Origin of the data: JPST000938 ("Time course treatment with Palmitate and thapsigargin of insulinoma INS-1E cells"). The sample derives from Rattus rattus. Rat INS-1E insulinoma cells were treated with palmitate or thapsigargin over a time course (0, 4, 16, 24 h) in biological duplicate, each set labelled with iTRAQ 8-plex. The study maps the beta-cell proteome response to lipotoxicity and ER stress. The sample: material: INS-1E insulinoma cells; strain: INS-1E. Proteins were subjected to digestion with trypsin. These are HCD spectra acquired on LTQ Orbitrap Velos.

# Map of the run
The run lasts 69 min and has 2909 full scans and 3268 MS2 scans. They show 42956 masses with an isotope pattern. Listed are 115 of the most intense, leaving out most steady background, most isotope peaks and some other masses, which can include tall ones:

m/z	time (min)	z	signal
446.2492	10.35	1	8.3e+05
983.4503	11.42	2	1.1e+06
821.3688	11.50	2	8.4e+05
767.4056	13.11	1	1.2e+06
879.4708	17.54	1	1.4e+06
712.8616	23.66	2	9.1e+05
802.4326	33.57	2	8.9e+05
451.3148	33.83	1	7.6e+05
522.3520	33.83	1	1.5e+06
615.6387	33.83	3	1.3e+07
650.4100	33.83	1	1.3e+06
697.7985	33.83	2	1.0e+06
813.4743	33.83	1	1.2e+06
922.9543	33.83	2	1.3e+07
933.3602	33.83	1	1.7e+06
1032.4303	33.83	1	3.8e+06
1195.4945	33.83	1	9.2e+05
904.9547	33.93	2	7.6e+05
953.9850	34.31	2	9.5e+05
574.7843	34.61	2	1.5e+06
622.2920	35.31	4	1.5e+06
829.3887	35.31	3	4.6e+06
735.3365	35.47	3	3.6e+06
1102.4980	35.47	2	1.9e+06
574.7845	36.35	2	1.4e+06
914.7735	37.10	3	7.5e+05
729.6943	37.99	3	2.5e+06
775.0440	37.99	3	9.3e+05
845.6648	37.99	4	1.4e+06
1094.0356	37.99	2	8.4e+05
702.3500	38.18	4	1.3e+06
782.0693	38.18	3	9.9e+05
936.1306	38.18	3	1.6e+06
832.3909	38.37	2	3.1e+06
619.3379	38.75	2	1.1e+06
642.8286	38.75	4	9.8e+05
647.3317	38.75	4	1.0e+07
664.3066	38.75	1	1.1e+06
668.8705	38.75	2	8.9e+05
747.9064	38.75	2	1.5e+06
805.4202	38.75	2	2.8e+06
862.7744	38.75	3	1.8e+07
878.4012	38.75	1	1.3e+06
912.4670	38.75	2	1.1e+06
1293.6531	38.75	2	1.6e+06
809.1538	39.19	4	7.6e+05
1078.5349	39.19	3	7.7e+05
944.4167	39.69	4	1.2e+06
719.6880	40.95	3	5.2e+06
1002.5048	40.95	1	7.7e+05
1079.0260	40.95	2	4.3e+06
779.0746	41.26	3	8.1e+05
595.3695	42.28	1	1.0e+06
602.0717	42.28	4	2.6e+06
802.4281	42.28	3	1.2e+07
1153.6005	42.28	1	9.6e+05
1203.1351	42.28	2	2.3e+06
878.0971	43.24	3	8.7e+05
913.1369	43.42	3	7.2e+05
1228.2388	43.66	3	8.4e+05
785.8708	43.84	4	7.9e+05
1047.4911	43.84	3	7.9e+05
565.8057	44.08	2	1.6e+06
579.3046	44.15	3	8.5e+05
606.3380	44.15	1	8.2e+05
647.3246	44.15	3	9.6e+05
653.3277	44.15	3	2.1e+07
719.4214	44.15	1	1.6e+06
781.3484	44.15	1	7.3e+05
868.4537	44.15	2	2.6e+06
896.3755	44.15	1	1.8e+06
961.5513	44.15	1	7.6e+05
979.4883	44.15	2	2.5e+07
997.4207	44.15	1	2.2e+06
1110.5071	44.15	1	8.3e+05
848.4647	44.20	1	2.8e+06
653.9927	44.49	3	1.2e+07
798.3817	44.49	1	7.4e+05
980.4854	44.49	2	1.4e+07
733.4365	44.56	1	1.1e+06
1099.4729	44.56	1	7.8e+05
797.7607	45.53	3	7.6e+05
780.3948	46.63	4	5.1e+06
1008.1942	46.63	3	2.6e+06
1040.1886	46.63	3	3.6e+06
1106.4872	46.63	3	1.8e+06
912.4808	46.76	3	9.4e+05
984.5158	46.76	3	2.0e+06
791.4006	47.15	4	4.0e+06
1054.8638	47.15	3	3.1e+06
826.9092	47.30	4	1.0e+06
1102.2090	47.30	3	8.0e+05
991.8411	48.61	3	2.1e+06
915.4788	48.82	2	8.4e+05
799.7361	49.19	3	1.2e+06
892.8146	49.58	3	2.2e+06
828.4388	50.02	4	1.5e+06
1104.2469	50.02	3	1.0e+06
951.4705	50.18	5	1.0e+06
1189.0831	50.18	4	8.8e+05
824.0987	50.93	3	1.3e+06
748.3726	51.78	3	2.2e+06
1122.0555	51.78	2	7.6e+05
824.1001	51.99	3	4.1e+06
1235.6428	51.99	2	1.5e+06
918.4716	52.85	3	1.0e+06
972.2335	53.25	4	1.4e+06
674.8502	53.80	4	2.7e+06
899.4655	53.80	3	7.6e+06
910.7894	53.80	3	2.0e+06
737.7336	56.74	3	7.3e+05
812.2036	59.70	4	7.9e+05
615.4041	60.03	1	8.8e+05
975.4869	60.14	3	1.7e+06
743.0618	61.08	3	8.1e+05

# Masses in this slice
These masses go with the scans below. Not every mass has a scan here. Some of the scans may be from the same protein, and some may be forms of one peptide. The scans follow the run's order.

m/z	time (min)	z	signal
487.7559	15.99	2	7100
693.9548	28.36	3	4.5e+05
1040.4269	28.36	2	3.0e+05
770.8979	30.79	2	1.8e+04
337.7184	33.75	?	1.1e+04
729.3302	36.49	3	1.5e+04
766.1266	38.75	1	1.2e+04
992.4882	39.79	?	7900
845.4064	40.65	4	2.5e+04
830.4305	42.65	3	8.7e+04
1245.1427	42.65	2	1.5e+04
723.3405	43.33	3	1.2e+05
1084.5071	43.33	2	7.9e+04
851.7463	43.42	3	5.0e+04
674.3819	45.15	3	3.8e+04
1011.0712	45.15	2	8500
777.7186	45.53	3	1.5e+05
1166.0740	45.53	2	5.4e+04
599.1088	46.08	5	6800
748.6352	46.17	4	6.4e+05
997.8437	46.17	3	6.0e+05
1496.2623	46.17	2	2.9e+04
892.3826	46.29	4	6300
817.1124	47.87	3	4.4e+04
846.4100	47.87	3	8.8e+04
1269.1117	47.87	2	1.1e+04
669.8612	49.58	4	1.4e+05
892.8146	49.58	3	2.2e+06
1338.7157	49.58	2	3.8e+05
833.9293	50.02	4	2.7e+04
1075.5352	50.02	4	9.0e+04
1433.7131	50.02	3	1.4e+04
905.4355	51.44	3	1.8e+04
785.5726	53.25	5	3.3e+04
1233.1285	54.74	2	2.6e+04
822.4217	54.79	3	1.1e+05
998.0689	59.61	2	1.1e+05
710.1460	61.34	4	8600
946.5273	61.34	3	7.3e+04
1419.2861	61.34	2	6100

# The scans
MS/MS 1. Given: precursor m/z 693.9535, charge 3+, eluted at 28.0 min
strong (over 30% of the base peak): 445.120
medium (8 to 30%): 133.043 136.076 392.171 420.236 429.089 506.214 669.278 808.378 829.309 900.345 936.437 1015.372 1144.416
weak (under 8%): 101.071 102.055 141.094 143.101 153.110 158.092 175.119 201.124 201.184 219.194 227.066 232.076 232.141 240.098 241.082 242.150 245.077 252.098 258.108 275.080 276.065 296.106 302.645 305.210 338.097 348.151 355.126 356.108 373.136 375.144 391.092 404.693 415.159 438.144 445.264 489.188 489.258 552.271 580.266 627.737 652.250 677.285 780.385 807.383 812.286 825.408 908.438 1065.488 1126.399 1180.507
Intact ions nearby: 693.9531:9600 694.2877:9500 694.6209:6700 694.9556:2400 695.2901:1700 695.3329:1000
Ions assigned:
175.119  y1 +R
232.141  y2 +G
392.171  y3 +C[Carbamidomethyl]
506.214  y4 +N
669.278  y5 +Y
829.309  y6 +C[Carbamidomethyl]
415.159  y6++
900.345  y7 +A
1015.372  y8 +D
1144.416  y9 +E
420.236  b1 +[iTRAQ8plex]-D
580.266  b2 +C[Carbamidomethyl]
808.378  b4 +DL
936.437  b5 +Q
1065.488  b6 +E
1180.507  b7 +D
158.092  y1-NH3
375.144  y3-NH3
489.188  y4-NH3
652.250  y5-NH3
812.286  y6-NH3
1126.399  y9-H2O
627.737  y10-H2O++
677.285  b3-H2O
552.271  a2
780.385  a4
908.438  a5
227.066  int(ED-H2O)
232.076  int(AC[Carbamidomethyl])
240.098  int(QE-H2O)
242.150  int(LQ)
245.077  int(ED)
258.108  int(QE)
275.080  int(NC[Carbamidomethyl])
276.065  int(C[Carbamidomethyl]D)
355.126  int(QED-H2O)
373.136  int(QED)
438.144  int(C[Carbamidomethyl]YN)
101.071  imm Q
102.055  imm E
133.043  imm C(cam)
136.076  imm Y
305.210  whole tag
Call: [iTRAQ8plex]-DC[Carbamidomethyl]DLQEDAC[Carbamidomethyl]YNC[Carbamidomethyl]GR, probability 99%
Protein: CCHC-type zinc finger nucleic acid binding protein (Cnbp, P62634, Rattus norvegicus)

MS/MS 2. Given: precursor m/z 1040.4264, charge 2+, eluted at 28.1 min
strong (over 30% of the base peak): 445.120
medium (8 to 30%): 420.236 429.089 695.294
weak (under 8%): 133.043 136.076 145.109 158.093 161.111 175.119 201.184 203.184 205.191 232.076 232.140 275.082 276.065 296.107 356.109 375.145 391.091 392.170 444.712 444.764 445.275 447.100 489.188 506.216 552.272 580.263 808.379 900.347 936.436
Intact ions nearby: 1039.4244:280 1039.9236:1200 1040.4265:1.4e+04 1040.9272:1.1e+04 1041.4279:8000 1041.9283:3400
Same neutral mass as scan 1, in a different charge state and at about the same time. Shared peaks include that scan's b2, b4, b5, y1, y2, y3, y4 and y7.
Ions assigned:
175.119  y1 +R
232.140  y2 +G
392.170  y3 +C[Carbamidomethyl]
506.216  y4 +N
900.347  y7 +AC[Carbamidomethyl]Y
420.236  b1 +[iTRAQ8plex]-D
580.263  b2 +C[Carbamidomethyl]
695.294  b3 +D
808.379  b4 +L
936.436  b5 +Q
158.093  y1-NH3
375.145  y3-NH3
489.188  y4-NH3
552.272  a2
133.043  imm C(cam)
136.076  imm Y
Call: [iTRAQ8plex]-DC[Carbamidomethyl]DLQEDAC[Carbamidomethyl]YNC[Carbamidomethyl]GR, probability 99%
Protein: CCHC-type zinc finger nucleic acid binding protein (Cnbp, P62634, Rattus norvegicus)

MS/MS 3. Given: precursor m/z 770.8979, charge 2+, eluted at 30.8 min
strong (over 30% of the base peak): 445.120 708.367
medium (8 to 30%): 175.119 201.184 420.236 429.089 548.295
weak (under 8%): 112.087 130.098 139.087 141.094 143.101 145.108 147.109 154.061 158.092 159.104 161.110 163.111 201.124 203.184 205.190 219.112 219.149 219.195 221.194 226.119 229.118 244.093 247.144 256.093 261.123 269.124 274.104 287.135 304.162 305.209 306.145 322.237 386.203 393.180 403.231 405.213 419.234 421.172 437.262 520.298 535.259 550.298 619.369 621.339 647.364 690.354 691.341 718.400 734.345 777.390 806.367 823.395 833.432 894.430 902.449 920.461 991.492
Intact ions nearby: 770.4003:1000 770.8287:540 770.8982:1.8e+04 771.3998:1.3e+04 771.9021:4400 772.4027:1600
Ions assigned:
175.119  y1 +R
304.162  y2 +E
403.231  y3 +V
550.298  y4 +F
621.339  y5 +A
708.367  y6 +S
823.395  y7 +N[Deamidated]
894.430  y8 +A
420.236  b1 +[iTRAQ8plex]-D
548.295  b2 +Q
647.364  b3 +V
718.400  b4 +A
833.432  b5 +N[Deamidated]
920.461  b6 +S
991.492  b7 +A
158.092  y1-NH3
287.135  y2-NH3
386.203  y3-NH3
690.354  y6-H2O
691.341  y6-NH3
806.367  y7-NH3
902.449  b6-H2O
520.298  a2
619.369  a3
201.124  int(VE-CO)
219.112  int(AF)
219.149  int(FV-CO)
229.118  int(VE)
247.144  int(FV)
256.093  int(AN[Deamidated]S-H2O)
274.104  int(AN[Deamidated]S)
306.145  int(SAF)
405.213  int(SAFV)
421.172  int(N[Deamidated]SAF)
112.087  imm R-NH3
305.209  whole tag
Call: [iTRAQ8plex]-DQVAN[Deamidated]SAFVER, probability 99%
Protein: Heat shock protein HSP 90-alpha (Hsp90aa1, P82995, Rattus norvegicus)

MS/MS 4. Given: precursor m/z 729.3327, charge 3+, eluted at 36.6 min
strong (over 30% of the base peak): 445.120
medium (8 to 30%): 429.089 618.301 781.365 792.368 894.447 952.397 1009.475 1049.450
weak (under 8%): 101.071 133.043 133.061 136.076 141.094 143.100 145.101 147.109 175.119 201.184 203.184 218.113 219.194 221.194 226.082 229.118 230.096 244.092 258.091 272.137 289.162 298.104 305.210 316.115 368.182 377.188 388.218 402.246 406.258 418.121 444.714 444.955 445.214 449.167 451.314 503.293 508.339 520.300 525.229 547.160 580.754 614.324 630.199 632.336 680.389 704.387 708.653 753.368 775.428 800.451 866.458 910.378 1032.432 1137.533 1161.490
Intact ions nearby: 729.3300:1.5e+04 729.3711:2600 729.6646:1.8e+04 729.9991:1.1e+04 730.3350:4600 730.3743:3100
Ions assigned:
175.119  y1 +R
289.162  y2 +N
402.246  y3 +I
632.336  y5 +ET
792.368  y6 +C[Carbamidomethyl]
952.397  y7 +C[Carbamidomethyl]
1049.450  y8 +P
525.229  y8++
406.258  b1 +[iTRAQ8plex]-T
618.301  b3 +D[Dehydrated]D
781.365  b4 +Y
894.447  b5 +L
1009.475  b6 +D
1137.533  b7 +Q
272.137  y2-NH3
614.324  y5-H2O
1032.432  y8-NH3
753.368  a4
866.458  a5
229.118  int(LD)
230.096  int(PC[Carbamidomethyl]-CO)
244.092  int(DQ)
258.091  int(PC[Carbamidomethyl])
418.121  int(PC[Carbamidomethyl]C[Carbamidomethyl])
547.160  int(PC[Carbamidomethyl]C[Carbamidomethyl]E)
101.071  imm Q
133.043  imm C(cam)
136.076  imm Y
305.210  whole tag
Call: [iTRAQ8plex]-TD[Dehydrated]DYLDQPC[Carbamidomethyl]C[Carbamidomethyl]ETINR, probability 45% / [iTRAQ8plex]-TDD[Dehydrated]YLDQPC[Carbamidomethyl]C[Carbamidomethyl]ETINR, probability 40%
Localization is not certain.
Protein: Rab GDP dissociation inhibitor beta (Gdi2, P50399, Rattus norvegicus)

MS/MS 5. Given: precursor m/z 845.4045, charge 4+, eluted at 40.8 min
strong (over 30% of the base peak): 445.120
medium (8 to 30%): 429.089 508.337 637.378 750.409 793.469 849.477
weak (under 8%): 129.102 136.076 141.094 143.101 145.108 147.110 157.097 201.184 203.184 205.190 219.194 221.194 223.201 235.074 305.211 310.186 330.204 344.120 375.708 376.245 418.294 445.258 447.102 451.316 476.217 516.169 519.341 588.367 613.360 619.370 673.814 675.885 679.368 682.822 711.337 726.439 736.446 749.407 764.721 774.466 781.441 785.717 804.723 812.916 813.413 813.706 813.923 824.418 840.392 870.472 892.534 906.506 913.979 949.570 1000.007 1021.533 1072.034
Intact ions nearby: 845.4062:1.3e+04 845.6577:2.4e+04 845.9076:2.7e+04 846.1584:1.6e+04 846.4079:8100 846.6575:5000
Ions assigned:
451.316  y1 +K[iTRAQ8plex]
508.337  y2 +G
637.378  y3 +E
736.446  y4 +V
793.469  y5 +G
892.534  y6 +V
418.294  b1 +[iTRAQ8plex]-L
519.341  b2 +T
679.368  b3 +C[Carbamidomethyl]
750.409  b4 +A
849.477  b5 +V
906.506  b6 +G
1021.533  b7 +D
619.370  y3-H2O
310.186  y3-H2O++
344.120  int(DGGN)
476.217  int(SM[Oxidation]IQ)
305.211  whole tag
Call: [iTRAQ8plex]-LTC[Carbamidomethyl]AVGDGGNDVSM[Oxidation]IQESDC[Carbamidomethyl]GVGVEGK[iTRAQ8plex], probability 99%
Protein: Phospholipid-transporting ATPase (Atp9a, A0A8I6GI47, Rattus norvegicus)

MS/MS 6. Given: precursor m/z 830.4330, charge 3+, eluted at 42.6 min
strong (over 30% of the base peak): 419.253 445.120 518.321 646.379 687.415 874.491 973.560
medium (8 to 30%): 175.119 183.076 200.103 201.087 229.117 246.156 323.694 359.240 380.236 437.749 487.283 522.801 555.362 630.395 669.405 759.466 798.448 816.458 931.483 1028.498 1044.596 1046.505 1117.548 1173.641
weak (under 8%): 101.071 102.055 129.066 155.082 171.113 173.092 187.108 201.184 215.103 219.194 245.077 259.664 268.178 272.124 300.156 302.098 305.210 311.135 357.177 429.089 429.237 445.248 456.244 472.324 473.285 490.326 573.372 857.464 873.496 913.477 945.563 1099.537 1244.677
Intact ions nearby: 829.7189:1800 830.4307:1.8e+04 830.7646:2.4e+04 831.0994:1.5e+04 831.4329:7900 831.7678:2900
Ions assigned:
175.119  y1 +R
246.156  y2 +A
359.240  y3 +I
472.324  y4 +L
573.372  y5 +T
630.395  y6 +G
687.415  y7 +G
816.458  y8 +E
931.483  y9 +D
1046.505  y10 +D
1117.548  y11 +A
419.253  b1 +[iTRAQ8plex]-N
518.321  b2 +V
646.379  b3 +Q
759.466  b4 +L
874.491  b5 +D
973.560  b6 +V
1044.596  b7 +A
1173.641  b8 +E
1244.677  b9 +A
555.362  y5-H2O
669.405  y7-H2O
798.448  y8-H2O
913.477  y9-H2O
1028.498  y10-H2O
1099.537  y11-H2O
857.464  b5-NH3
490.326  a2
945.563  a6
171.113  int(VA)
173.092  int(AE-CO)
183.076  int(AE-H2O)
187.108  int(DV-CO)
200.103  int(AQ)
201.087  int(AE)
215.103  int(DV)
229.117  int(LD)
245.077  int(DE)
272.124  int(AEA)
300.156  int(VAE)
302.098  int(ADD)
357.177  int(QLD)
456.244  int(VQLD)
101.071  imm Q
102.055  imm E
305.210  whole tag
Call: [iTRAQ8plex]-NVQLDVAEAQADDEGGTLIAR, probability 99%
Protein: Zinc finger FYVE domain-containing protein 1 (Zfyve1, D4A3T4, Rattus norvegicus)

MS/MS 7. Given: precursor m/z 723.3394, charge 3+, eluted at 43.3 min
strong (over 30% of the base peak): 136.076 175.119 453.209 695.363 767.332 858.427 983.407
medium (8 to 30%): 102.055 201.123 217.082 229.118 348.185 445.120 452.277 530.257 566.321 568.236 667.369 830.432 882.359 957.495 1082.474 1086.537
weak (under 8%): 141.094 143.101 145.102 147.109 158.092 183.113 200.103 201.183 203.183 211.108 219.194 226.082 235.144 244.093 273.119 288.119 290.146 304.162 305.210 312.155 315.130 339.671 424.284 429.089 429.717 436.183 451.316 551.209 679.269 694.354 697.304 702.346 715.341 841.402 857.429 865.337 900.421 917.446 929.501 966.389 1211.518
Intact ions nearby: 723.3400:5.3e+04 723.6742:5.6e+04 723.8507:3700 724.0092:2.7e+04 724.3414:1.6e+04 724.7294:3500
Ions assigned:
175.119  y1 +R
290.146  y2 +D
453.209  y3 +Y
568.236  y4 +D
767.332  y6 +AQ
882.359  y7 +D
983.407  y8 +T
1082.474  y9 +V
1211.518  y10 +E
452.277  b1 +[iTRAQ8plex]-F
566.321  b2 +N
695.363  b3 +E
858.427  b4 +Y
957.495  b5 +V
1086.537  b6 +E
158.092  y1-NH3
273.119  y2-NH3
436.183  y3-NH3
551.209  y4-NH3
679.269  y5-NH3
865.337  y7-NH3
841.402  b4-NH3
424.284  a1
667.369  a3
830.432  a4
929.501  a5
183.113  int(VT-H2O)
200.103  int(AQ)
201.123  int(VT)
211.108  int(VE-H2O)
217.082  int(TD)
226.082  int(NE-H2O)
229.118  int(VE)
244.093  int(NE)
288.119  int(TDA)
315.130  int(DAQ)
102.055  imm E
136.076  imm Y
305.210  whole tag
Call: [iTRAQ8plex]-FNEYVEVTDAQDYDR, probability 99%
Protein: Phosphatase and actin regulator 4 (Phactr4, A0A8I6AQY6, Rattus norvegicus)

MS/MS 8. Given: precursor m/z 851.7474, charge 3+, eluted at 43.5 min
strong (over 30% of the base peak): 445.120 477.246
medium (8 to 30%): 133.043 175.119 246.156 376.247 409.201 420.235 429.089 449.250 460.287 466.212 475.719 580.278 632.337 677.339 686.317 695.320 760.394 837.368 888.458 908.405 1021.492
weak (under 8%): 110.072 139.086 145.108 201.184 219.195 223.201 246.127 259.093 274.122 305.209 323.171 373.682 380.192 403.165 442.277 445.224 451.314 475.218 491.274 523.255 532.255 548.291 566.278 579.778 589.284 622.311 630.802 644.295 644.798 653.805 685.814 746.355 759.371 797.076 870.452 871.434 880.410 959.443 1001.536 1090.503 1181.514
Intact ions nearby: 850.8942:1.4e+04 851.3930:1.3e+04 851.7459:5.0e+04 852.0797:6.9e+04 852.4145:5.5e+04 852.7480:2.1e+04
Ions assigned:
175.119  y1 +R
246.156  y2 +A
460.287  y4 +TI
632.337  y6 +GD
760.394  y7 +Q
888.458  y8 +Q
1001.536  y9 +L
420.235  b1 +[iTRAQ8plex]-D
491.274  b2 +A
548.291  b3 +G
677.339  b4 +E
837.368  b5 +C[Carbamidomethyl]
908.405  b6 +A
1021.492  b7 +I
1181.514  b8 +C[Carbamidomethyl]
442.277  y4-H2O
870.452  y8-H2O
871.434  y8-NH3
880.410  a6
403.165  int(C[Carbamidomethyl]LE)
133.043  imm C(cam)
305.209  whole tag
Call: [iTRAQ8plex]-DAGEC[Carbamidomethyl]AIC[Carbamidomethyl]LEELQQGDTIAR, probability 99%
Protein: RING-type E3 ubiquitin transferase (Znrf2, A0ABK0LSC4, Rattus norvegicus)

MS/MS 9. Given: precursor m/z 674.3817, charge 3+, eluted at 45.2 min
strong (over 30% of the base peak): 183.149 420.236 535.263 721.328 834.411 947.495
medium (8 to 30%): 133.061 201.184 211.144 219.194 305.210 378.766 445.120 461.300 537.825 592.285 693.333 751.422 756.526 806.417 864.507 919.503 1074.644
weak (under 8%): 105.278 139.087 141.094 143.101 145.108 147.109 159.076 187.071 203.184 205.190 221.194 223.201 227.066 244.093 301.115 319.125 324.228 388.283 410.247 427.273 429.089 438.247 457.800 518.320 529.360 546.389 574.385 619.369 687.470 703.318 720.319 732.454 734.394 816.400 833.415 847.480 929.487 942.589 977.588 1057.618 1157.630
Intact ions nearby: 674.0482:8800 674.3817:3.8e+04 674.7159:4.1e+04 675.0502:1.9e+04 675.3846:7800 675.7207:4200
Ions assigned:
133.061  y1 +N
319.125  y3 +GE
751.422  y4 +K[iTRAQ8plex]
864.507  y5 +L
977.588  y6 +I
1074.644  y7 +P
537.825  y7++
420.236  b1 +[iTRAQ8plex]-D
535.263  b2 +N[Deamidated]
592.285  b3 +G
721.328  b4 +E
834.411  b5 +L
947.495  b6 +L
1157.630  b8 +PI
244.093  y2-H2O
301.115  y3-H2O
734.394  y4-NH3
847.480  y5-NH3
1057.618  y7-NH3
703.318  b4-H2O
816.400  b5-H2O
929.487  b6-H2O
693.333  a4
806.417  a5
919.503  a6
159.076  int(GE-CO)
183.149  int(LP-CO)
187.071  int(GE)
211.144  int(LP)
324.228  int(LLP)
546.389  int(LK[iTRAQ8plex])
619.369  int(K[iTRAQ8plex]GE)
732.454  int(LK[iTRAQ8plex]GE)
756.526  int(PILK[iTRAQ8plex])
942.589  int(PILK[iTRAQ8plex]GE)
305.210  whole tag
Call: [iTRAQ8plex]-DN[Deamidated]GELLPILK[iTRAQ8plex]GEN, probability 99%
Protein: Glutaredoxin-3 (Glrx3, Q9JLZ1, Rattus norvegicus)

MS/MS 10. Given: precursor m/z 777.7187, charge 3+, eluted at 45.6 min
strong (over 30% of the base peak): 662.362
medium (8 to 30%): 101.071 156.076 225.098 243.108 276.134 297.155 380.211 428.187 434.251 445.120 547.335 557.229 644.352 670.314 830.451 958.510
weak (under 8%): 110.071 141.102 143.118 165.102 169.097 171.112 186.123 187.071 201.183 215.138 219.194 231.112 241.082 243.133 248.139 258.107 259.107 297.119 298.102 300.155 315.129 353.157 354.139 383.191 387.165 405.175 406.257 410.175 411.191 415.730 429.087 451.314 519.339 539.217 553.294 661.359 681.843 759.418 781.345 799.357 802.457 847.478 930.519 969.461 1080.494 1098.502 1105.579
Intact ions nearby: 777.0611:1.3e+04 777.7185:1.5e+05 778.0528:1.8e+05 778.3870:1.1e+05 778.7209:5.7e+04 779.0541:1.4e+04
Ions assigned:
156.076  y1 +H
243.108  y2 +S
428.187  y4 +GQ
557.229  y5 +E
670.314  y6 +L
799.357  y7 +E
969.461  y9 +GL
1098.502  y10 +E
434.251  b1 +[iTRAQ8plex]-E
547.335  b2 +L
662.362  b3 +D
759.418  b4 +P
830.451  b5 +A
958.510  b6 +Q
1105.579  b7 +F
225.098  y2-H2O
353.157  y3-H2O
354.139  y3-NH3
410.175  y4-H2O
539.217  y5-H2O
781.345  y7-H2O
1080.494  y10-H2O
644.352  b3-H2O
406.257  a1
519.339  a2
802.457  a5
930.519  a6
141.102  int(PA-CO)
143.118  int(GL-CO)
169.097  int(PA)
171.112  int(GL)
187.071  int(EG)
215.138  int(LE-CO)
243.133  int(LE)
248.139  int(QF-CO)
258.107  int(QE)
276.134  int(QF)
297.119  int(QEG-H2O)
297.155  int(PAQ)
300.155  int(EGL)
315.129  int(QEG)
387.165  int(FQE-H2O)
405.175  int(FQE)
101.071  imm Q
110.071  imm H
Call: [iTRAQ8plex]-ELDPAQFQEGLELEGQSH, probability 99%
Protein: Osmosensitive cation channel TMEM63C (Tmem63c, D3ZNF5, Rattus norvegicus)

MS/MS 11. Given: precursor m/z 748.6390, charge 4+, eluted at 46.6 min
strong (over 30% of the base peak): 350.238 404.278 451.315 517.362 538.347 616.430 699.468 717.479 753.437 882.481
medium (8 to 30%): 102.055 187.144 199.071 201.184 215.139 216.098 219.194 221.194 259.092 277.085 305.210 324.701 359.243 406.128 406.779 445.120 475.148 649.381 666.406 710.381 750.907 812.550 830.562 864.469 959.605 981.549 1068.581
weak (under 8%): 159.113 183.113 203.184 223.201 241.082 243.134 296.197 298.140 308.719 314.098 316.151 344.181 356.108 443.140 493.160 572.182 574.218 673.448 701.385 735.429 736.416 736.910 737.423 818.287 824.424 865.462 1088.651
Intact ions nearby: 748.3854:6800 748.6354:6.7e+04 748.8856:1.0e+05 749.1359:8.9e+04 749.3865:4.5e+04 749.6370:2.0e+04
Ions assigned:
451.315  y1 +K[iTRAQ8plex]
538.347  y2 +S
666.406  y3 +Q
753.437  y4 +S
882.481  y5 +E
981.549  y6 +V
1068.581  y7 +S
404.278  b1 +[iTRAQ8plex]-V
517.362  b2 +L
616.430  b3 +V
717.479  b4 +T
830.562  b5 +I
959.605  b6 +E
1088.651  b7 +E
649.381  y3-NH3
324.701  y3-H2O++
735.429  y4-H2O
736.416  y4-NH3
864.469  y5-H2O
865.462  y5-NH3
699.468  b4-H2O
812.550  b5-H2O
187.144  int(TI-CO)
215.139  int(TI)
216.098  int(SQ)
241.082  int(EE-H2O)
243.134  int(IE)
259.092  int(EE)
277.085  int(M[Oxidation]E)
298.140  int(DTV-H2O)
316.151  int(DTV)
344.181  int(TIE)
406.128  int(M[Oxidation]EE)
493.160  int(M[Oxidation]EES)
102.055  imm E
305.210  whole tag
Call: [iTRAQ8plex]-VLVTIEEDDTVM[Oxidation]EESVESQSK[iTRAQ8plex], probability 90%
Protein: N-acetylneuraminic acid synthase (Sialic acid synthase) (Predicted), isoform CRA_b (Nans_predicted, A6IJC3, Rattus norvegicus)

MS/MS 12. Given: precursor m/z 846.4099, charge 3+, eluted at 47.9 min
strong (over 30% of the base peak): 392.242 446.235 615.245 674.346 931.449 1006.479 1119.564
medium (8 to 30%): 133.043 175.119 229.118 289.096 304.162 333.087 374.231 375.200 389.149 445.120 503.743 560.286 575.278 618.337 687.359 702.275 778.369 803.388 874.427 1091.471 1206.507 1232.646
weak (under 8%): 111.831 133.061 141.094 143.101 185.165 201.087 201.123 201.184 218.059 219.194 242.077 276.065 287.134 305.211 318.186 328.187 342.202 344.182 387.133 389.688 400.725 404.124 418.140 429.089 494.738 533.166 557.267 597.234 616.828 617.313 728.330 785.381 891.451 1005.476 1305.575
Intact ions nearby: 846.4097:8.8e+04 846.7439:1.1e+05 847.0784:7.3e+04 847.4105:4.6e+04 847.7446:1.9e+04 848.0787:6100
Ions assigned:
175.119  y1 +R
304.162  y2 +E
375.200  y3 +A
446.235  y4 +A
575.278  y5 +E
674.346  y6 +V
803.388  y7 +E
874.427  y8 +A
931.449  y9 +G
1091.471  y10 +C[Carbamidomethyl]
1206.507  y11 +D
1305.575  y12 +V
392.242  b1 +[iTRAQ8plex]-S
618.337  b3 +PE
778.369  b4 +C[Carbamidomethyl]
891.451  b5 +L
1006.479  b6 +D
1119.564  b7 +L
1232.646  b8 +L
287.134  y2-NH3
557.267  y5-H2O
785.381  y7-H2O
201.087  int(AE)
201.123  int(LD-CO)
218.059  int(C[Carbamidomethyl]G)
229.118  int(LD)
276.065  int(DC[Carbamidomethyl])
289.096  int(C[Carbamidomethyl]GA)
328.187  int(LVD)
333.087  int(DC[Carbamidomethyl]G)
342.202  int(LDL)
387.133  int(PEC[Carbamidomethyl])
389.149  int(C[Carbamidomethyl]LD)
404.124  int(DC[Carbamidomethyl]GA)
418.140  int(C[Carbamidomethyl]GAE)
615.245  int(PEC[Carbamidomethyl]LD)
728.330  int(PEC[Carbamidomethyl]LDL)
133.043  imm C(cam)
305.211  whole tag
Call: [iTRAQ8plex]-SPEC[Carbamidomethyl]LDLLVDC[Carbamidomethyl]GAEVEAAER, probability 99%
Protein: Nuclear factor NF-kappa-B p100 subunit (Nfkb2, A0A8I6G6F3, Rattus norvegicus)

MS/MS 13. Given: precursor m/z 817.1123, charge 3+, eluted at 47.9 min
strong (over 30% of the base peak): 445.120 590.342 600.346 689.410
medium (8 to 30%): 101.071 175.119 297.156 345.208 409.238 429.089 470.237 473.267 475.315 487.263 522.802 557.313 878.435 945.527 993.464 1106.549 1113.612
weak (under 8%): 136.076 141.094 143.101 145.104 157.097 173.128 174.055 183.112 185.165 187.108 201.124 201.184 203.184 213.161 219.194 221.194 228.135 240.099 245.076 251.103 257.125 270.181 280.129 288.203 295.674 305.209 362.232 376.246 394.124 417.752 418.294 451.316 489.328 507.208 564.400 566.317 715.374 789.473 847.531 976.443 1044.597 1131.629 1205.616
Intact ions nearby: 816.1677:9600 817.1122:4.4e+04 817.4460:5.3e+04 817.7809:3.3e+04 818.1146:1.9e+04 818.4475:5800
Ions assigned:
175.119  y1 +R
487.263  y4 +PTN
600.346  y5 +L
715.374  y6 +D
878.435  y7 +Y
993.464  y8 +N[Deamidated]
1106.549  y9 +I
1205.616  y10 +V
362.232  b1 +[iTRAQ8plex]-G
475.315  b2 +I
590.342  b3 +D
689.410  b4 +V
945.527  b6 +QQ
1044.597  b7 +V
1131.629  b8 +S
470.237  y4-NH3
976.443  y8-NH3
1113.612  b8-H2O
173.128  int(SL-CO)
183.112  int(SL-H2O)
185.165  int(LV-CO)
187.108  int(VS)
201.124  int(SL)
213.161  int(LV)
228.135  int(VQ)
257.125  int(QQ)
394.124  int(N[Deamidated]YD)
507.208  int(IN[Deamidated]YD)
101.071  imm Q
136.076  imm Y
305.209  whole tag
Call: [iTRAQ8plex]-GIDVQQVSLVIN[Deamidated]YDLPTNR, probability 99%
Protein: RNA helicase (Eif4a1, F7F7A6, Rattus norvegicus)

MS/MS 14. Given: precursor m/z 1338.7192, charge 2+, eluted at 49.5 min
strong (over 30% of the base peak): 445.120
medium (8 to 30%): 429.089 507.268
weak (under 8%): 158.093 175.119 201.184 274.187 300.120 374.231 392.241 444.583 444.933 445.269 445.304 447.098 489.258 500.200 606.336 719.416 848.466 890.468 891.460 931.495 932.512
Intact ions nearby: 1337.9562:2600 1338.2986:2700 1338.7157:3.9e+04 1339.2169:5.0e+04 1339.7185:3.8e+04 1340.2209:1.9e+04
Ions assigned:
175.119  y1 +R
274.187  y2 +V
890.468  y8
392.241  b1 +[iTRAQ8plex]-S
507.268  b2 +D
606.336  b3 +V
719.416  b4 +L
848.466  b5 +E
158.093  y1-NH3
489.258  b2-H2O
931.495  b6-H2O
300.120  int(PSD)
500.200  int(PSDEA)
932.512  b6-H2O isotope
Call: [iTRAQ8plex]-SDVLETVVLINPSDEAVSTEVR, probability 90%
Protein: Microtubule-associated protein 1B (Map1b, P15205, Rattus norvegicus)

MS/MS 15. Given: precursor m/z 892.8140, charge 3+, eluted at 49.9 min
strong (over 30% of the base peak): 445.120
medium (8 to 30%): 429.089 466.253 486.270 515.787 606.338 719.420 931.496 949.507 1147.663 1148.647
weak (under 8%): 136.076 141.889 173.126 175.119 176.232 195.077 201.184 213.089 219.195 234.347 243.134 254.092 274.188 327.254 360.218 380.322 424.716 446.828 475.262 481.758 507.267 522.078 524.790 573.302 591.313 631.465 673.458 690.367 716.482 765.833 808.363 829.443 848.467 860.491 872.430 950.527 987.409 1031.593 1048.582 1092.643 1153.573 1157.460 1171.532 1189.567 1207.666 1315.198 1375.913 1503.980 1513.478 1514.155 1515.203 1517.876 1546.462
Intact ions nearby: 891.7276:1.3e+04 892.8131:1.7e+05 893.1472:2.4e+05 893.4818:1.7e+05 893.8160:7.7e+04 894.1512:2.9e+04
Same neutral mass as scan 14, at another charge and at about the same time. Recurring here: scan 14's b2, b3, b4, b5, y1 and y2.
Ions assigned:
175.119  y1 +R
274.188  y2 +V
591.313  y5 +STE
690.367  y6 +V
1189.567  y11
507.267  b2 +[iTRAQ8plex]-SD
606.338  b3 +V
719.420  b4 +L
848.467  b5 +E
949.507  b6 +T
1048.582  b7 +V
1147.663  b8 +V
486.270  y4-H2O
573.302  y5-H2O
872.430  y8-H2O
1171.532  y11-H2O
931.496  b6-H2O
1148.647  b8 isotope
Call: [iTRAQ8plex]-SDVLETVVLINPSDEAVSTEVR, probability 99%
Protein: Microtubule-associated protein 1B (Map1b, P15205, Rattus norvegicus)

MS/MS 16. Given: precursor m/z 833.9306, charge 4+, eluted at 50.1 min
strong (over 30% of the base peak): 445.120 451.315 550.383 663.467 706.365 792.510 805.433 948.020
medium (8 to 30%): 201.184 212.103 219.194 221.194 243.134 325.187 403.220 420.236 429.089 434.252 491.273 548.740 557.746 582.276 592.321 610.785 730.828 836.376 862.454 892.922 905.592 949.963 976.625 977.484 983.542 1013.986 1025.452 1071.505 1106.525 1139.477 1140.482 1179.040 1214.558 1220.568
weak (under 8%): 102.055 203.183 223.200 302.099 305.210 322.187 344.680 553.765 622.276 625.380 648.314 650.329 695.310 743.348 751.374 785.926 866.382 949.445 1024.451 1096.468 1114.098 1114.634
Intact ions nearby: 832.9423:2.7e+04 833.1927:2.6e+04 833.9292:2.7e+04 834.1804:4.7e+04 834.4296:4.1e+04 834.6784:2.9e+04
Ions assigned:
451.315  y1 +K[iTRAQ8plex]
550.383  y2 +V
663.467  y3 +L
792.510  y4 +E
905.592  y5 +L
976.625  y6 +A
785.926  y11++
948.020  y14++ +PNI
983.542  y15++ +A
1114.098  y18++ +GGF
420.236  b1 +[iTRAQ8plex]-D
491.273  b2 +A
592.321  b3 +T
706.365  b4 +N
805.433  b5 +V
862.454  b6 +G
977.484  b7 +D
1106.525  b8 +E
1220.568  b10 +GG
212.103  int(PN)
243.134  int(LE)
302.099  int(GDE)
325.187  int(PNI)
102.055  imm E
305.210  whole tag
Call: [iTRAQ8plex]-DATNVGDEGGFAPNILENSEALELVK[iTRAQ8plex] plus a sodium ion in place of a proton (+21.982 Da), site not determined, probability 90%
Protein: Gamma-enolase (Eno2, P07323, Rattus norvegicus)

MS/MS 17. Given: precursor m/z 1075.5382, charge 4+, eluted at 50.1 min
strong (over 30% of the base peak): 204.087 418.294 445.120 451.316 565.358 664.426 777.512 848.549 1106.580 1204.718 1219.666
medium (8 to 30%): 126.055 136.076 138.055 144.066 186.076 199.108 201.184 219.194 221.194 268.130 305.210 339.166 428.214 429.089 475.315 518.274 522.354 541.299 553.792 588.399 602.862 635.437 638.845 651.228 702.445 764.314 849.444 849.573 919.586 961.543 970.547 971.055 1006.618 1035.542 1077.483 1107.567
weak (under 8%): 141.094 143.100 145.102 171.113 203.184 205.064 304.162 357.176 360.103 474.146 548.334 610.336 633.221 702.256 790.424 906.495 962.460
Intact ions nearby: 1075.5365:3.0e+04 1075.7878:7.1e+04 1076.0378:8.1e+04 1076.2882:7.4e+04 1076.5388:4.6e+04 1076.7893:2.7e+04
Ions assigned:
451.316  y1 +K[iTRAQ8plex]
565.358  y2 +N
664.426  y3 +V
777.512  y4 +L
848.549  y5 +A
919.586  y6 +A
1006.618  y7 +S
1204.718  y9 +PT
602.862  y9++
418.294  b1 +[iTRAQ8plex]-L
475.315  b2 +G
588.399  b3 +L
702.445  b4 +N
906.495  b6 +M[Oxidation]G
1035.542  b7 +E
1106.580  b8 +A
1219.666  b9 +I
548.334  y2-NH3
171.113  int(GL)
199.108  int(TP)
205.064  int(M[Oxidation]G)
357.176  int(PTSA)
360.103  int(DED)
428.214  int(PTSAA)
474.146  int(NDED)
541.299  int(PTSAAL)
136.076  imm Y
305.210  whole tag
1107.567  b8 isotope
Call: [iTRAQ8plex]-LGLNM[Oxidation]GEAIGM[Oxidation]STEELFNDEDLDYTPTSAALVNK[iTRAQ8plex], probability 90%
Protein: B-TFIID TATA-box binding protein associated factor 1 (Btaf1, F1LW16, Rattus norvegicus)

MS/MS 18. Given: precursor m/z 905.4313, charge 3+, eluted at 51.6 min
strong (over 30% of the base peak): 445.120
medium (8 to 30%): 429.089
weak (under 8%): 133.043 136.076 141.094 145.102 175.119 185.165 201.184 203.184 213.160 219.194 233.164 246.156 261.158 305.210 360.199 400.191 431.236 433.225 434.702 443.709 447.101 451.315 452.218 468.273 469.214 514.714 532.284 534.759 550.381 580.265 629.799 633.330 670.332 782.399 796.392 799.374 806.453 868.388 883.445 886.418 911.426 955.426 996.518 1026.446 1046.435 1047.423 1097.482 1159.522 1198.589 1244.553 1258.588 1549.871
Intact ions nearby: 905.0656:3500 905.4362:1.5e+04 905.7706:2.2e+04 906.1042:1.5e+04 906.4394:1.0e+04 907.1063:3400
Ions assigned:
175.119  y1 +R
246.156  y2 +A
360.199  y3 +N
431.236  y4 +A
532.284  y5 +T
633.330  y6 +T
796.392  y7 +Y
911.426  y8 +D
1026.446  y9 +D
1097.482  y10 +A
1244.553  y11 +F
468.273  b1 +[iTRAQ8plex]-Y
670.332  b3 +SD
799.374  b4 +E
886.418  b5 +S
1046.435  b6 +C[Carbamidomethyl]
1159.522  b7 +L
1258.588  b8 +V
868.388  b5-H2O
133.043  imm C(cam)
136.076  imm Y
305.210  whole tag
1047.423  b6 isotope
Call: [iTRAQ8plex]-YSDESC[Carbamidomethyl]LVVLFADDYTTANAR, probability 99%
Protein: Protein XRP2 (Rp2, A6JZU2, Rattus norvegicus)

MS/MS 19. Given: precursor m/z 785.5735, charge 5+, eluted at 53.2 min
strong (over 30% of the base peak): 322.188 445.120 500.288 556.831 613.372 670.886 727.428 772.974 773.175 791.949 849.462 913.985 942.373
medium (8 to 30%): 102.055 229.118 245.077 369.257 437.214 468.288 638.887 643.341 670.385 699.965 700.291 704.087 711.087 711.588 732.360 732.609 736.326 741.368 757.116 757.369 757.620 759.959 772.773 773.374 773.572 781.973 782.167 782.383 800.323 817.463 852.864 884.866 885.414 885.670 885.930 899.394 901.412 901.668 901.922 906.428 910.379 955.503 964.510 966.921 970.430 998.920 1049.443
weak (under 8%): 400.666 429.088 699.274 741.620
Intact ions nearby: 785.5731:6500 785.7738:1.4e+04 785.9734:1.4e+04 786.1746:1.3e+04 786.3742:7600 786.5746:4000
Ions assigned: nothing assigned
Call: no peptide assigned

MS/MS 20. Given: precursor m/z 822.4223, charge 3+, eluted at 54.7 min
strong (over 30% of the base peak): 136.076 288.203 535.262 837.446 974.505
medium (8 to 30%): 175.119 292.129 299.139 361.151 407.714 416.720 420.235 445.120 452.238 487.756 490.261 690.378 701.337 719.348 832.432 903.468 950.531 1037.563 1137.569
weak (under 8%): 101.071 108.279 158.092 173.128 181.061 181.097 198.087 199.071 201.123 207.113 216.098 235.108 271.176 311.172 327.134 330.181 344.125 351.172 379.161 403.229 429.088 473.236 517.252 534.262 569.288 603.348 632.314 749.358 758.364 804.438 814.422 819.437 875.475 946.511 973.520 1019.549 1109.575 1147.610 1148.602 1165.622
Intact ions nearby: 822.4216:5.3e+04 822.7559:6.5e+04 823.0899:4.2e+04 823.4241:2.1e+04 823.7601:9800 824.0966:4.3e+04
Ions assigned:
175.119  y1 +R
288.203  y2 +L
403.229  y3 +D
490.261  y4 +S
603.348  y5 +L
690.378  y6 +S
837.446  y7 +F
950.531  y8 +L
1037.563  y9 +S
1165.622  y10 +Q
420.235  b1 +[iTRAQ8plex]-D
535.262  b2 +D
632.314  b3 +P
719.348  b4 +S
832.432  b5 +L
903.468  b6 +A
974.505  b7 +A
1137.569  b8 +Y
158.092  y1-NH3
271.176  y2-NH3
473.236  y4-NH3
819.437  y7-H2O
1019.549  y9-H2O
1147.610  y10-H2O
1148.602  y10-NH3
517.252  b2-H2O
701.337  b4-H2O
814.422  b5-H2O
804.438  a5
875.475  a6
946.511  a7
1109.575  a8
173.128  int(SL-CO)
198.087  int(QS-H2O)
201.123  int(SL)
207.113  int(AY-CO)
216.098  int(QS)
235.108  int(AY)
292.129  int(YQ)
299.139  int(YY-CO)
327.134  int(YY)
361.151  int(YQS-H2O)
379.161  int(YQS)
101.071  imm Q
136.076  imm Y
Call: [iTRAQ8plex]-DDPSLAAYYQSLFSLSDLR, probability 99%
Protein: Ribosomal oxygenase 2 (Riox2, Q8CFC1, Rattus norvegicus)

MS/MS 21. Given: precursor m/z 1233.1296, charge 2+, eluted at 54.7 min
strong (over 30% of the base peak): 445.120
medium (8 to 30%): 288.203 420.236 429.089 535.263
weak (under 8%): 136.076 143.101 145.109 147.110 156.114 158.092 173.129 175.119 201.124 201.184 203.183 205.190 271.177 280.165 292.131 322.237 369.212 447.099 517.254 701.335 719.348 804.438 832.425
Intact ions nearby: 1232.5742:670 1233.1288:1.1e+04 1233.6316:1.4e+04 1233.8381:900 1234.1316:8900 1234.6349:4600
The same neutral mass as scan 20, in a different charge state and at about the same time. The peaks in common include that scan's b1, b2, b4, b5, y1 and y2.
Ions assigned:
175.119  y1 +R
288.203  y2 +L
420.236  b1 +[iTRAQ8plex]-D
535.263  b2 +D
719.348  b4 +PS
832.425  b5 +L
158.092  y1-NH3
271.177  y2-NH3
517.254  b2-H2O
701.335  b4-H2O
804.438  a5
369.212  int(PSLA)
136.076  imm Y
Call: [iTRAQ8plex]-DDPSLAAYYQSLFSLSDLR, probability 90%
Protein: Ribosomal oxygenase 2 (Riox2, Q8CFC1, Rattus norvegicus)

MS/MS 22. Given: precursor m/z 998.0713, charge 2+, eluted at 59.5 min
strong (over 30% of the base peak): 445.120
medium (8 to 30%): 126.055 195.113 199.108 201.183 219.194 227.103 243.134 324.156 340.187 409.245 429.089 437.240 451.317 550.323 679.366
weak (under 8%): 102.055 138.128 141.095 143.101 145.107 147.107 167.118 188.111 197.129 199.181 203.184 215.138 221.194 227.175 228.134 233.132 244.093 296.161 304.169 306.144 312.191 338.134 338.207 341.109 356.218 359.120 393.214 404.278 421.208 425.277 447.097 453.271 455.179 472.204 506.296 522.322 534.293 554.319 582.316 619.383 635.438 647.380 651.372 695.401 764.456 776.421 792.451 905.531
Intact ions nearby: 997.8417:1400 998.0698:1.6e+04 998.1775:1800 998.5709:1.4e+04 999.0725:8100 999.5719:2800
Ions assigned: nothing assigned
Call: unidentified

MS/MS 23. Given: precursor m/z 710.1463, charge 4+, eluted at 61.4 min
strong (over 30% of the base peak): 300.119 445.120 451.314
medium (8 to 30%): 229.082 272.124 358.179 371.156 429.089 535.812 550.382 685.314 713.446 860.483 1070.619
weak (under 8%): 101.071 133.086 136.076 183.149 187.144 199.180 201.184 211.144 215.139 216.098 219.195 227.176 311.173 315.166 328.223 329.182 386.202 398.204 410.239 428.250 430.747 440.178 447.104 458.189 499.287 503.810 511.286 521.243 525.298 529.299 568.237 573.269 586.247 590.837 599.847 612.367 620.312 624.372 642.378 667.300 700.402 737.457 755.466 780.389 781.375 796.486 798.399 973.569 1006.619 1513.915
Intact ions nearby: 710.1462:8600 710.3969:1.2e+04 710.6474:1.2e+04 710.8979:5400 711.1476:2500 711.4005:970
Ions assigned:
451.314  y1 +K[iTRAQ8plex]
550.382  y2 +V
713.446  y3 +Y
860.483  y4 +M[Oxidation]
430.747  y4++
973.569  y5 +L
1070.619  y6 +P
535.812  y6++
599.847  y7++ +Q
229.082  b2 +[Acetyl]-AD
300.119  b3 +A
371.156  b4 +A
458.189  b5 +S
586.247  b6 +Q
685.314  b7 +V
798.399  b8 +L
796.486  y4-CH4SO
1006.619  y6-CH4SO
503.810  y6-CH4SO++
440.178  b5-H2O
568.237  b6-H2O
667.300  b7-H2O
780.389  b8-H2O
781.375  b8-NH3
272.124  a3
183.149  int(PL-CO)
187.144  int(LT-CO)
199.180  int(LL-CO)
211.144  int(PL)
215.139  int(LT)
216.098  int(SQ)
227.176  int(LL)
311.173  int(LSQ-H2O)
315.166  int(SQV)
328.223  int(LTI)
329.182  int(LSQ)
358.179  int(PLM[Oxidation])
386.202  int(ASQV)
428.250  int(SQVL)
521.243  int(PLM[Oxidation]Y)
620.312  int(PLM[Oxidation]YV)
101.071  imm Q
136.076  imm Y
Call: [Acetyl]-ADAASQVLLGSGLTILSQPLM[Oxidation]YVK[iTRAQ8plex], probability 99%
Protein: Mitochondrial carrier homolog 2 (C. elegans) (Predicted), isoform CRA_b (Mtch2_predicted, A6HN83, Rattus norvegicus)

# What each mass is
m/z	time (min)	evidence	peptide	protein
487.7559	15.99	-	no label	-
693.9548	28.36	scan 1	[iTRAQ8plex]-DC[Carbamidomethyl]DLQEDAC[Carbamidomethyl]YNC[Carbamidomethyl]GR	Cnbp
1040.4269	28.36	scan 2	[iTRAQ8plex]-DC[Carbamidomethyl]DLQEDAC[Carbamidomethyl]YNC[Carbamidomethyl]GR	Cnbp
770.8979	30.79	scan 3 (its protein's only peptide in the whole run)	[iTRAQ8plex]-DQVAN[Deamidated]SAFVER	Hsp90aa1 (rests on one peptide)
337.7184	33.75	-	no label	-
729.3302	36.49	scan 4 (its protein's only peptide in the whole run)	[iTRAQ8plex]-TD[Dehydrated]DYLDQPC[Carbamidomethyl]C[Carbamidomethyl]ETINR (site uncertain)	Gdi2 (rests on one peptide)
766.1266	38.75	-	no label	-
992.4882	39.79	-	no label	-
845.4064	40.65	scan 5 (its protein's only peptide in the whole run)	[iTRAQ8plex]-LTC[Carbamidomethyl]AVGDGGNDVSM[Oxidation]IQESDC[Carbamidomethyl]GVGVEGK[iTRAQ8plex]	Atp9a (rests on one peptide)
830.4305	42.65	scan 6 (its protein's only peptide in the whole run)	[iTRAQ8plex]-NVQLDVAEAQADDEGGTLIAR	Zfyve1 (rests on one peptide)
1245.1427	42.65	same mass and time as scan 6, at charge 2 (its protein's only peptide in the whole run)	[iTRAQ8plex]-NVQLDVAEAQADDEGGTLIAR	Zfyve1 (rests on one peptide)
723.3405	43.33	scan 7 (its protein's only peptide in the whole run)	[iTRAQ8plex]-FNEYVEVTDAQDYDR	Phactr4 (rests on one peptide)
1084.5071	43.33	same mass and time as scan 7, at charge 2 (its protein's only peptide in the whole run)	[iTRAQ8plex]-FNEYVEVTDAQDYDR	Phactr4 (rests on one peptide)
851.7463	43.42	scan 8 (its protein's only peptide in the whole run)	[iTRAQ8plex]-DAGEC[Carbamidomethyl]AIC[Carbamidomethyl]LEELQQGDTIAR	Znrf2 (rests on one peptide)
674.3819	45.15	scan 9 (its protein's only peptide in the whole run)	[iTRAQ8plex]-DN[Deamidated]GELLPILK[iTRAQ8plex]GEN	Glrx3 (rests on one peptide)
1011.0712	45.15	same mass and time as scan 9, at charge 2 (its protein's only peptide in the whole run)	[iTRAQ8plex]-DN[Deamidated]GELLPILK[iTRAQ8plex]GEN	Glrx3 (rests on one peptide)
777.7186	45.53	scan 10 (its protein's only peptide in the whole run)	[iTRAQ8plex]-ELDPAQFQEGLELEGQSH	Tmem63c (rests on one peptide)
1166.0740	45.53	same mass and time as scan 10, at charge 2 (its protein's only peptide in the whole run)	[iTRAQ8plex]-ELDPAQFQEGLELEGQSH	Tmem63c (rests on one peptide)
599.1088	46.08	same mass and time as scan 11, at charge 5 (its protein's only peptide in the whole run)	[iTRAQ8plex]-VLVTIEEDDTVM[Oxidation]EESVESQSK[iTRAQ8plex]	N-acetylneuraminic acid synthase (Sialic acid synthase) (Predicted), isoform CRA_b (A6IJC3) (rests on one peptide)
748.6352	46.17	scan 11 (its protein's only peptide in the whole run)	[iTRAQ8plex]-VLVTIEEDDTVM[Oxidation]EESVESQSK[iTRAQ8plex]	N-acetylneuraminic acid synthase (Sialic acid synthase) (Predicted), isoform CRA_b (A6IJC3) (rests on one peptide)
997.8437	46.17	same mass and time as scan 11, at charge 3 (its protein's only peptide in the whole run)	[iTRAQ8plex]-VLVTIEEDDTVM[Oxidation]EESVESQSK[iTRAQ8plex]	N-acetylneuraminic acid synthase (Sialic acid synthase) (Predicted), isoform CRA_b (A6IJC3) (rests on one peptide)
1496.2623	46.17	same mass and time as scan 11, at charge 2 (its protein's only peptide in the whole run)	[iTRAQ8plex]-VLVTIEEDDTVM[Oxidation]EESVESQSK[iTRAQ8plex]	N-acetylneuraminic acid synthase (Sialic acid synthase) (Predicted), isoform CRA_b (A6IJC3) (rests on one peptide)
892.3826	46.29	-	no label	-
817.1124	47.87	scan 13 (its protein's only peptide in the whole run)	[iTRAQ8plex]-GIDVQQVSLVIN[Deamidated]YDLPTNR	Eif4a1 (rests on one peptide)
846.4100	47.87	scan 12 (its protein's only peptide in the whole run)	[iTRAQ8plex]-SPEC[Carbamidomethyl]LDLLVDC[Carbamidomethyl]GAEVEAAER	Nfkb2 (rests on one peptide)
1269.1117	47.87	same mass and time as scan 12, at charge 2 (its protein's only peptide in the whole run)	[iTRAQ8plex]-SPEC[Carbamidomethyl]LDLLVDC[Carbamidomethyl]GAEVEAAER	Nfkb2 (rests on one peptide)
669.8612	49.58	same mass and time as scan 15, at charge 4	[iTRAQ8plex]-SDVLETVVLINPSDEAVSTEVR	Map1b
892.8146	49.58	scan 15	[iTRAQ8plex]-SDVLETVVLINPSDEAVSTEVR	Map1b
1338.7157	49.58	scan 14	[iTRAQ8plex]-SDVLETVVLINPSDEAVSTEVR	Map1b
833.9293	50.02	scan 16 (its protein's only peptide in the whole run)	[iTRAQ8plex]-DATNVGDEGGFAPNILENSEALELVK[iTRAQ8plex] with a sodium ion in place of a proton (+21.982 Da) (unlocalised)	Eno2 (rests on one peptide)
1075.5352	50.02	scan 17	[iTRAQ8plex]-LGLNM[Oxidation]GEAIGM[Oxidation]STEELFNDEDLDYTPTSAALVNK[iTRAQ8plex]	Btaf1
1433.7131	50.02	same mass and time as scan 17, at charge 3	[iTRAQ8plex]-LGLNM[Oxidation]GEAIGM[Oxidation]STEELFNDEDLDYTPTSAALVNK[iTRAQ8plex]	Btaf1
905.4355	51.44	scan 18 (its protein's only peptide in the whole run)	[iTRAQ8plex]-YSDESC[Carbamidomethyl]LVVLFADDYTTANAR	Rp2 (rests on one peptide)
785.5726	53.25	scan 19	no label	-
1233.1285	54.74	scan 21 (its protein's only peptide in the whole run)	[iTRAQ8plex]-DDPSLAAYYQSLFSLSDLR	Riox2 (rests on one peptide)
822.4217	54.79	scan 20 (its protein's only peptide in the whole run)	[iTRAQ8plex]-DDPSLAAYYQSLFSLSDLR	Riox2 (rests on one peptide)
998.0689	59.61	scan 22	no label	-
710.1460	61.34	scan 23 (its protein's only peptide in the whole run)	[Acetyl]-ADAASQVLLGSGLTILSQPLM[Oxidation]YVK[iTRAQ8plex]	Mitochondrial carrier homolog 2 (C. elegans) (Predicted), isoform CRA_b (A6HN83) (rests on one peptide)
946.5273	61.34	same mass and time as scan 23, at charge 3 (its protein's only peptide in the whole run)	[Acetyl]-ADAASQVLLGSGLTILSQPLM[Oxidation]YVK[iTRAQ8plex]	Mitochondrial carrier homolog 2 (C. elegans) (Predicted), isoform CRA_b (A6HN83) (rests on one peptide)
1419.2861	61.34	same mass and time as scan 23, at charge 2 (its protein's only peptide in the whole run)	[Acetyl]-ADAASQVLLGSGLTILSQPLM[Oxidation]YVK[iTRAQ8plex]	Mitochondrial carrier homolog 2 (C. elegans) (Predicted), isoform CRA_b (A6HN83) (rests on one peptide)